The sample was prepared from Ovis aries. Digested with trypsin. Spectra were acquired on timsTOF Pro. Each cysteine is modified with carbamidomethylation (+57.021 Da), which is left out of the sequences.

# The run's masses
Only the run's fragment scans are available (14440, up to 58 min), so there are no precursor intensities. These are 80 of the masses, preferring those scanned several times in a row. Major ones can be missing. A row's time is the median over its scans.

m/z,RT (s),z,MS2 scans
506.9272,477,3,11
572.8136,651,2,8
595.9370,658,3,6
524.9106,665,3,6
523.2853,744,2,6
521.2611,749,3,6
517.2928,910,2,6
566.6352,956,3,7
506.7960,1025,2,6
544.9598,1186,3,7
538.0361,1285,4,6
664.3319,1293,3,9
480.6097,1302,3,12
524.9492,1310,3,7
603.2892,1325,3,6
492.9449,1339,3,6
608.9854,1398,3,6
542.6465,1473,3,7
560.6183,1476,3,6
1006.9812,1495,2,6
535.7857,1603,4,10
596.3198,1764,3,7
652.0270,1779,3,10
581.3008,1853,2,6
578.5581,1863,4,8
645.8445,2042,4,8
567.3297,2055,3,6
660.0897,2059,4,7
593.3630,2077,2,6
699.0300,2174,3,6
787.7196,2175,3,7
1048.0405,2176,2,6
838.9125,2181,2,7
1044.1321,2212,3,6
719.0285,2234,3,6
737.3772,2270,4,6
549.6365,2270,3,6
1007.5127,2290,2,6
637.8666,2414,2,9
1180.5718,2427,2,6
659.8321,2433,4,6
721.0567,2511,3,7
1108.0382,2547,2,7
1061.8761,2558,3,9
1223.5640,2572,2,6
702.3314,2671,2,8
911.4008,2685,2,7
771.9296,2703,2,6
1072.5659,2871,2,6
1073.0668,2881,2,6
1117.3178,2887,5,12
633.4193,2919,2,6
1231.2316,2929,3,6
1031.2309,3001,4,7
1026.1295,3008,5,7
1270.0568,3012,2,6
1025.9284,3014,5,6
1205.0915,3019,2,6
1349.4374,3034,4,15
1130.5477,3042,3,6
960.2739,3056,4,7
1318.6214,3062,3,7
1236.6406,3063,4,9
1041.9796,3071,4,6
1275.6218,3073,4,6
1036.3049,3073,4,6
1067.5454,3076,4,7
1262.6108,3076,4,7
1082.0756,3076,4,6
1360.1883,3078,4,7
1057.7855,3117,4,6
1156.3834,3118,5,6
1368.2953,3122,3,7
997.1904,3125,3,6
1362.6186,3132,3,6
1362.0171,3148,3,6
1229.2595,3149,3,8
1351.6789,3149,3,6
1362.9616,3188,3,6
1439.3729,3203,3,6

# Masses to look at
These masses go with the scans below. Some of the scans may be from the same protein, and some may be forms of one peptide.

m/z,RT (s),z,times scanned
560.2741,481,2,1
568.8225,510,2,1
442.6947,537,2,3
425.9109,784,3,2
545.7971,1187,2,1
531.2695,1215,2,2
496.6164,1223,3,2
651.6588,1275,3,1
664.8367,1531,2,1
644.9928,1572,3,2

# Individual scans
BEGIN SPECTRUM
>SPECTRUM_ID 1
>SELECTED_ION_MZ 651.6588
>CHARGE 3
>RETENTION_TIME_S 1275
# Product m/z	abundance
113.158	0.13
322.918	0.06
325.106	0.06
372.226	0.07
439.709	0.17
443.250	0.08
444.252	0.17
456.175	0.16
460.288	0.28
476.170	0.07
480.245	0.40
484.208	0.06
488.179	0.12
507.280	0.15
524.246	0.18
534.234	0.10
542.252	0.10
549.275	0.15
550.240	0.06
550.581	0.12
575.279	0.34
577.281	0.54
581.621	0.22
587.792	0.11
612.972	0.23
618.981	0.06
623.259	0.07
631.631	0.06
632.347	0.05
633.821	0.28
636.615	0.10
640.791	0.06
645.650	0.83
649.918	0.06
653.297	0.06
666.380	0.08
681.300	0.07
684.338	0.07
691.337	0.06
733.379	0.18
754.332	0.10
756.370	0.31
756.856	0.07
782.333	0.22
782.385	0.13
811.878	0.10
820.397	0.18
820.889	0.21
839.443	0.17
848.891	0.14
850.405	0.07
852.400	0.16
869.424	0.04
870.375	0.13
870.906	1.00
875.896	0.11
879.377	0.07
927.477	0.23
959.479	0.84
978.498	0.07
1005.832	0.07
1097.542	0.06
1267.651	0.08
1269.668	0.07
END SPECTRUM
Suggested sequence: VLTEEDIGHPETGDAITR (0.99)
Protein: Farnesyl diphosphate synthase (FDPS, A0AC11BIE0)
Fragment ions:
| m/z | ion |
|---|---|
| 870.906 | y16^2 |
| 959.479 | y9 |
| 645.650 | precursor-18^3 |
| 577.281 | y11^2 |
| 480.245 | y9^2 |
| 633.821 | y12^2 |
| 460.288 | y4 |
| 733.379 | y7 |
| 820.397 | y15^2 |
| 782.385 | b7-18 |
| 811.878 | y15-17^2 |
| 443.250 | b4 |
| 372.226 | y3-17 |
| 691.337 | y13^2 |
| 632.347 | y6 |

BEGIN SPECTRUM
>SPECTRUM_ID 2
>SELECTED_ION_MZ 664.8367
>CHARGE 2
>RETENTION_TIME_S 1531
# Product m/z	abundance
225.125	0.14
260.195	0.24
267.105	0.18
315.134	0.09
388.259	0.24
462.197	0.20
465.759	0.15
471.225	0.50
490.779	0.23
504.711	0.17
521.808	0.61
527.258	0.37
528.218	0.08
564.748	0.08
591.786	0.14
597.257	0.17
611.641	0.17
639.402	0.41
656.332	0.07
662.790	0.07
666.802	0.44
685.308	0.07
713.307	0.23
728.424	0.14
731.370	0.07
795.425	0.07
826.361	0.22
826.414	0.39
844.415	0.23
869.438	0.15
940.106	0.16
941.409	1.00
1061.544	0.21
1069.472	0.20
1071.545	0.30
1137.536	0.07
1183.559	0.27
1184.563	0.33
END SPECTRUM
Suggested sequence: (pyro)-QRMENALDQLK (0.99)
Protein: Transaldolase (JEQ12_011412, A0A6P7DAS7)
Fragment ions:
| m/z | ion |
|---|---|
| 941.409 | b8 |
| 388.259 | y3 |
| 260.195 | y2 |
| 713.307 | b6 |
| 1061.544 | y9 |
| 1069.472 | b9 |
| 462.197 | b8-18^2 |
| 591.786 | b10^2 |
| 528.218 | b4 |
| 656.332 | precursor-17^2 |
| 685.308 | a6 |

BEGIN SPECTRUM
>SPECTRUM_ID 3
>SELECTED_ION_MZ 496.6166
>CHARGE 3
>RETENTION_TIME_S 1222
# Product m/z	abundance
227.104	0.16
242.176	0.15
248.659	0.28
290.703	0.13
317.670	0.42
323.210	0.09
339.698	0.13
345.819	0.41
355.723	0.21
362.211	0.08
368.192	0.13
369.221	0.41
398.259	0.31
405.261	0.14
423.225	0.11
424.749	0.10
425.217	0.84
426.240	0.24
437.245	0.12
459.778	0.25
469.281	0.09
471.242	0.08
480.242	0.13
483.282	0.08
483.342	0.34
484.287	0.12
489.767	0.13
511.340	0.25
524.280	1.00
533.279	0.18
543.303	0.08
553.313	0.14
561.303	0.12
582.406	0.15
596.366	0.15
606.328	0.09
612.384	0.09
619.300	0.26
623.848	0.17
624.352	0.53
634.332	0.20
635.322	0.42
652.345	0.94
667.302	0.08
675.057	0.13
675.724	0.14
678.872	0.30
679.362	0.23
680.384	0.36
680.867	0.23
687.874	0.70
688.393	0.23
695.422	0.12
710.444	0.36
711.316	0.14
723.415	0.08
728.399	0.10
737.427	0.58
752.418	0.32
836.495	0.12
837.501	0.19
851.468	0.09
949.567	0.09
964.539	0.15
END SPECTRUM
Suggested sequence: IQRIPEVQVYSR (0.99)
Protein: Beta-2-microglobulin (B2M, Q6QAT4)
Fragment ions:
| m/z | ion |
|---|---|
| 524.280 | y4 |
| 652.345 | y5 |
| 425.217 | y3 |
| 687.874 | y11^2 |
| 737.427 | b6 |
| 317.670 | y5-18^2 |
| 635.322 | y5-17 |
| 369.221 | b6^2 |
| 483.342 | a4 |
| 678.872 | y11-18^2 |
| 511.340 | b4 |
| 679.362 | y11-17^2 |
| 634.332 | y5-18 |
| 623.848 | y10^2 |
| 227.104 | int PE |
| 964.539 | b8 |
| 480.242 | y8-18^2 |
| 836.495 | b7 |

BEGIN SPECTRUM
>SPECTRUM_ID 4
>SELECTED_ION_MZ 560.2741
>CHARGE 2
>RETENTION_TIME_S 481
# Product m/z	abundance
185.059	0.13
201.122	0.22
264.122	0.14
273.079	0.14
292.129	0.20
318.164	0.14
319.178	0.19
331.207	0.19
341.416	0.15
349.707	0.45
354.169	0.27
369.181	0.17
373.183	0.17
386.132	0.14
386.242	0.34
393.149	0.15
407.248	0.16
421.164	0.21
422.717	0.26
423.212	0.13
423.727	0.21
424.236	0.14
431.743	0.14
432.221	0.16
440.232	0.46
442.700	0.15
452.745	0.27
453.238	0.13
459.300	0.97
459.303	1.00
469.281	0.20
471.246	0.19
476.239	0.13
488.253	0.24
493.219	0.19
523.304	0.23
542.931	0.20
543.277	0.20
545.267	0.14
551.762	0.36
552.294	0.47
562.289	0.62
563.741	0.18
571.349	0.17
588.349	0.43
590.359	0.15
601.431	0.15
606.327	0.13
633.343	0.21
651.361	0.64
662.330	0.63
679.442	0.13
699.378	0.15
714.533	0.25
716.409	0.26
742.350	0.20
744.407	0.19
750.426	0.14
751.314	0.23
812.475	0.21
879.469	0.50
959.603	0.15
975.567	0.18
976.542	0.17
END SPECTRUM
Suggested sequence: (pyro)-QEYQEKGVR (0.99)
Protein: Actin related protein 2 (ACTR2, A0AC11AN35)
Fragment ions:
| m/z | ion |
|---|---|
| 459.303 | y4 |
| 879.469 | y7 |
| 440.232 | y7^2 |
| 349.707 | y6-18^2 |
| 588.349 | y5 |
| 551.762 | precursor-17^2 |
| 716.409 | y6 |
| 331.207 | y3 |
| 699.378 | y6-17 |
| 386.132 | b3-18 |

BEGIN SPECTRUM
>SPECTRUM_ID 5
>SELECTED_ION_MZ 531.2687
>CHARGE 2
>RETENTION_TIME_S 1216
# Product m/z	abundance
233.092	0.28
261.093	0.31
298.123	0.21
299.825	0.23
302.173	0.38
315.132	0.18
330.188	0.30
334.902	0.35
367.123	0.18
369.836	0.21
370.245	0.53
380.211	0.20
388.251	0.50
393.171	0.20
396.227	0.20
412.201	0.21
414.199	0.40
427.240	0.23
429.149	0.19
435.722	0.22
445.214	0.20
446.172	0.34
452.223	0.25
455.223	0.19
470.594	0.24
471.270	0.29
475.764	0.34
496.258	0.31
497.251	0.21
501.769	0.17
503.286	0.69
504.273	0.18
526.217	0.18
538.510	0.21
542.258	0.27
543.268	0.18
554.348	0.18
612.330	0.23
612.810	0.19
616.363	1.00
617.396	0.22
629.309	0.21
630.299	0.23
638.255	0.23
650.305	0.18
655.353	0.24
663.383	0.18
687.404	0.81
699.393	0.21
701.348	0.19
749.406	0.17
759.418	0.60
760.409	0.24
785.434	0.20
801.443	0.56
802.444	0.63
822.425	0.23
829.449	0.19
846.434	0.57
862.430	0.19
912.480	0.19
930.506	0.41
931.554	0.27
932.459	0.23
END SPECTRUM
Suggested sequence: MENALDQLK (0.99)
Protein: Transaldolase (JEQ12_011412, A0A6P7DAS7)
Fragment ions:
| m/z | ion |
|---|---|
| 616.363 | y5 |
| 687.404 | y6 |
| 503.286 | y4 |
| 801.443 | y7 |
| 370.245 | y3-18 |
| 388.251 | y3 |
| 930.506 | y8 |
| 414.199 | int NALD |
| 446.172 | b4 |
| 261.093 | b2 |
| 233.092 | a2 |
| 429.149 | b4-17 |
| 912.480 | y8-18 |
| 315.132 | int ENA |

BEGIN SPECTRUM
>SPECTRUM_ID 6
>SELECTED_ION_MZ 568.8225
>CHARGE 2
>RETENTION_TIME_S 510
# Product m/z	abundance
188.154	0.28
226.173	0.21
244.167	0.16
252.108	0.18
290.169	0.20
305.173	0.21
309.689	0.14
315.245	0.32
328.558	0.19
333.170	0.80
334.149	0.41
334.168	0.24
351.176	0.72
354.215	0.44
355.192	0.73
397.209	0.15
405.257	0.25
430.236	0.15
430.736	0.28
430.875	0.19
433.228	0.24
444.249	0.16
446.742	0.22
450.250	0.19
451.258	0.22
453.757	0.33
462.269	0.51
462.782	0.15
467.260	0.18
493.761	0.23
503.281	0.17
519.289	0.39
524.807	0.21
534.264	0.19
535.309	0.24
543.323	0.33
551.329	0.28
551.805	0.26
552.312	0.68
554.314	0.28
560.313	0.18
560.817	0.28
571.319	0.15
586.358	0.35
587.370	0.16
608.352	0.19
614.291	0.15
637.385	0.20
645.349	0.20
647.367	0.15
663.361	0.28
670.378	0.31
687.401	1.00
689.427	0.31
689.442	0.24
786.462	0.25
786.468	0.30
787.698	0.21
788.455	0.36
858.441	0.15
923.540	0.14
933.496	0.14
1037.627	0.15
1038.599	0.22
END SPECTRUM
Suggested sequence: VNHVTLTQPK (0.99)
Protein: Beta-2-microglobulin (B2M, Q6QAT4)
Fragment ions:
| m/z | ion |
|---|---|
| 687.401 | y6 |
| 333.170 | b3-18 |
| 355.192 | y3-17 |
| 351.176 | b3 |
| 462.269 | y8^2 |
| 354.215 | y3-18 |
| 334.149 | b3-17 |
| 519.289 | y9^2 |
| 586.358 | y5 |
| 453.757 | y8-17^2 |
| 670.378 | y6-17 |
| 786.468 | y7 |
| 433.228 | b4-17 |
| 450.250 | b4 |
| 534.264 | b5-17 |
| 560.313 | precursor-17^2 |
| 244.167 | y2 |
| 923.540 | y8 |

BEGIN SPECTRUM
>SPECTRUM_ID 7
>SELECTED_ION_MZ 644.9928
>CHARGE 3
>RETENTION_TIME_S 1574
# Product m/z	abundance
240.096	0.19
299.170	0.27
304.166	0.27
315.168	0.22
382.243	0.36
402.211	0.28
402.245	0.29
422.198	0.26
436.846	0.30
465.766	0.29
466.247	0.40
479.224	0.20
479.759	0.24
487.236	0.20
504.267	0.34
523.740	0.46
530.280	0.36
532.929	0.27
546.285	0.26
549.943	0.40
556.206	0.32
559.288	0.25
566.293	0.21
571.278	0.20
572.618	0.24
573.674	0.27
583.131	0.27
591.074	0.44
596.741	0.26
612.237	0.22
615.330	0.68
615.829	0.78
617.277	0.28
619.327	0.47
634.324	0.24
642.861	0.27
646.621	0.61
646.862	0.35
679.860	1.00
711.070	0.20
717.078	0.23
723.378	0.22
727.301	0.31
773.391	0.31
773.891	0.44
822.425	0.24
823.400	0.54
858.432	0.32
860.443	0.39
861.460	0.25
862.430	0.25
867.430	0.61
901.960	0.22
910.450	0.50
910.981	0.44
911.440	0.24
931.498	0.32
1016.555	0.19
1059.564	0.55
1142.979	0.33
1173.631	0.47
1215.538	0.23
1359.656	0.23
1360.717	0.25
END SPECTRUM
Suggested sequence: LSSTWEGIQAGKELEER (0.99)
Protein: Transaldolase (JEQ12_011412, A0A6P7DAS7)
Fragment ions:
| m/z | ion |
|---|---|
| 679.860 | y12^2 |
| 615.829 | y11^2 isotope |
| 615.330 | y11^2 |
| 823.400 | y14^2 |
| 910.450 | y16^2 |
| 466.247 | y8^2 |
| 860.443 | y7 |
| 530.280 | y9^2 |
| 931.498 | y8 |
| 858.432 | y15-17^2 |
| 402.211 | y6^2 |
| 299.170 | int GIQ |
| 304.166 | y2 |
| 546.285 | y4 |
| 315.168 | int GKE |

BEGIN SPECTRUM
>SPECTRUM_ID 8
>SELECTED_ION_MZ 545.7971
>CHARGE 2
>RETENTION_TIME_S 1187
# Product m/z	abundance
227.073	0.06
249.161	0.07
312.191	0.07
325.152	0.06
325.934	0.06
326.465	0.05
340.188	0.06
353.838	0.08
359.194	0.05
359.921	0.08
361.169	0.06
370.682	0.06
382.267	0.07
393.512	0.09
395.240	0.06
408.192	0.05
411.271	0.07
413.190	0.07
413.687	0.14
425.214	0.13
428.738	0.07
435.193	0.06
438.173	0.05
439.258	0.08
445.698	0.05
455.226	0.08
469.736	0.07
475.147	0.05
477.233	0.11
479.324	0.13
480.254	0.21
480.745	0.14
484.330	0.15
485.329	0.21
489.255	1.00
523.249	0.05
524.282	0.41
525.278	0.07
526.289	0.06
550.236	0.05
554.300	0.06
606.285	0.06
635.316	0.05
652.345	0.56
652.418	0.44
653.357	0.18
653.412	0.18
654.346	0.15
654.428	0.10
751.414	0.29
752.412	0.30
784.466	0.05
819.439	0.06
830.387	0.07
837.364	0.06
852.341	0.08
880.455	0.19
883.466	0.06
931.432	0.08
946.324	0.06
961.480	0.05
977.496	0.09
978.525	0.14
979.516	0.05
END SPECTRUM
Compared with scan 3, the neutral mass is about 397.25 Da lighter. Shared peaks include that scan's y3, y4 and y5. Moved by the same mass, divided by the ion's charge: that scan's b6 to 340.188 (b3 here), b7 to 439.258 (b4 here), y11^2 to 489.255 (y8^2 here).
Suggested sequence: IPEVQVYSR (0.99)
Protein: Beta-2-microglobulin (B2M, Q6QAT4)
Fragment ions:
| m/z | ion |
|---|---|
| 489.255 | y8^2 |
| 652.345 | y5 |
| 524.282 | y4 |
| 751.414 | y6 |
| 480.254 | y8-18^2 |
| 880.455 | y7 |
| 480.745 | y8-17^2 |
| 425.214 | y3 |
| 977.496 | y8 |
| 439.258 | b4 |
| 312.191 | a3 |
| 340.188 | b3 |
| 635.316 | y5-17 |
| 408.192 | y3-17 |

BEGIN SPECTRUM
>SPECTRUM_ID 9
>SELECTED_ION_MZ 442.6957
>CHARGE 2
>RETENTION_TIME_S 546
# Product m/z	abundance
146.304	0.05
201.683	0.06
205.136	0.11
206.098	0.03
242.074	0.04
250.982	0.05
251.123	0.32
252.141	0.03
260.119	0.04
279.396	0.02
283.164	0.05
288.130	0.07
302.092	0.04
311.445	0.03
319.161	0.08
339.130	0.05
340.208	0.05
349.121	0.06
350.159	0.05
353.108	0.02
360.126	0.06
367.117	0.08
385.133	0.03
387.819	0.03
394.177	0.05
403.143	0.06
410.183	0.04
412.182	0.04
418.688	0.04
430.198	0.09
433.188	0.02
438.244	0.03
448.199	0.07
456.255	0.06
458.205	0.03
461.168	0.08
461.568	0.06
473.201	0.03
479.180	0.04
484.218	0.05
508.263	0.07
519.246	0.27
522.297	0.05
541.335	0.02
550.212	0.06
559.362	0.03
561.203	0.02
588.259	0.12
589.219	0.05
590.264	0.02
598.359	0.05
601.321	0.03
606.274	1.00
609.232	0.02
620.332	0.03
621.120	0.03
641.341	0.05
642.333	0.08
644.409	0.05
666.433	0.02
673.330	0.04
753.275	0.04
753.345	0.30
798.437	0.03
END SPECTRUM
Suggested sequence: MFSAEN(deam)GK (0.90)
Protein: Transaldolase (JEQ12_011412, A0A6P7DAS7)
Fragment ions:
| m/z | ion |
|---|---|
| 606.274 | y6 |
| 251.123 | a2 |
| 753.345 | y7 |
| 519.246 | y5 |
| 588.259 | y6-18 |
| 430.198 | y4-18 |
| 319.161 | y3 |
| 448.199 | y4 |
| 403.143 | int SAEN(deam) |
| 260.119 | y5^2 |

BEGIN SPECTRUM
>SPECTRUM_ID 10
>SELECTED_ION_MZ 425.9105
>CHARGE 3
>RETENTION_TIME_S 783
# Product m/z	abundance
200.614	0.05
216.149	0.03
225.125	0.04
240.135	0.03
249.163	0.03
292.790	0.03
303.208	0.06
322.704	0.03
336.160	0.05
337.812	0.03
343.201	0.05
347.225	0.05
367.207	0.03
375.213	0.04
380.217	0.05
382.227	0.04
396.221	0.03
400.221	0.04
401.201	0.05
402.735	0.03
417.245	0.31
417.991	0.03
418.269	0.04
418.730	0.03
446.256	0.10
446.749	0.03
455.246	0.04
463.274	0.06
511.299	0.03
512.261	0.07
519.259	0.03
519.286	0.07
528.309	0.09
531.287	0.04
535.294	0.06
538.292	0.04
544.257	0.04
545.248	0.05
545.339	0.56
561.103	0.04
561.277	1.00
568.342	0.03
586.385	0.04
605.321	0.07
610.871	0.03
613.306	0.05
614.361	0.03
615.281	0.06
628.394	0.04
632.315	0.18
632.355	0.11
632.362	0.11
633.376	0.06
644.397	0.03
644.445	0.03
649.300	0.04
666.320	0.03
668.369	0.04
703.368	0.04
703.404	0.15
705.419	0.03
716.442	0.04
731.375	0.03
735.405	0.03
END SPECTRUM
Suggested sequence: RFAADAVKLER (0.99)
Protein: Transaldolase (JEQ12_011412, A0A6P7DAS7)
Fragment ions:
| m/z | ion |
|---|---|
| 561.277 | b5 |
| 545.339 | y4 |
| 417.245 | y3 |
| 632.315 | b6 |
| 446.256 | b4 |
| 528.309 | y4-17 |
| 615.281 | b6-17 |
| 200.614 | y3-17^2 |
| 347.225 | a3 |
| 375.213 | b3 |
| 544.257 | b5-17 |
| 400.221 | y3-17 |
| 322.704 | y5^2 |
| 644.397 | y5 |
| 731.375 | b7 |

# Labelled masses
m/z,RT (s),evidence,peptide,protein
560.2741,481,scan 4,(pyro)-QEYQEKGVR,ACTR2
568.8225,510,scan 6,VNHVTLTQPK,B2M
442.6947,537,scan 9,MFSAEN(deam)GK,Transaldolase (A0A6P7DAS7)
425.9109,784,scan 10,RFAADAVKLER,Transaldolase (A0A6P7DAS7)
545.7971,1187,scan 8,IPEVQVYSR,B2M
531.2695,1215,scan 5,MENALDQLK,Transaldolase (A0A6P7DAS7)
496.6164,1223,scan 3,IQRIPEVQVYSR,B2M
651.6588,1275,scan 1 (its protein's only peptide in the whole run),VLTEEDIGHPETGDAITR,FDPS (rests on one peptide)
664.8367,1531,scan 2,(pyro)-QRMENALDQLK,Transaldolase (A0A6P7DAS7)
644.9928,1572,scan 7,LSSTWEGIQAGKELEER,Transaldolase (A0A6P7DAS7)

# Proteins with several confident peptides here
- Scans 2, 5, 7, 9 and 10: 5 peptides of Transaldolase (JEQ12_011412, A0A6P7DAS7). These scans cover residues 9-19, 143-159, 314-324 and 330-337 of its 337 residues.
- Scans 3, 6 and 8: 3 peptides of Beta-2-microglobulin (B2M, Q6QAT4). These scans cover residues 21-32 and 101-110 of its 118 residues.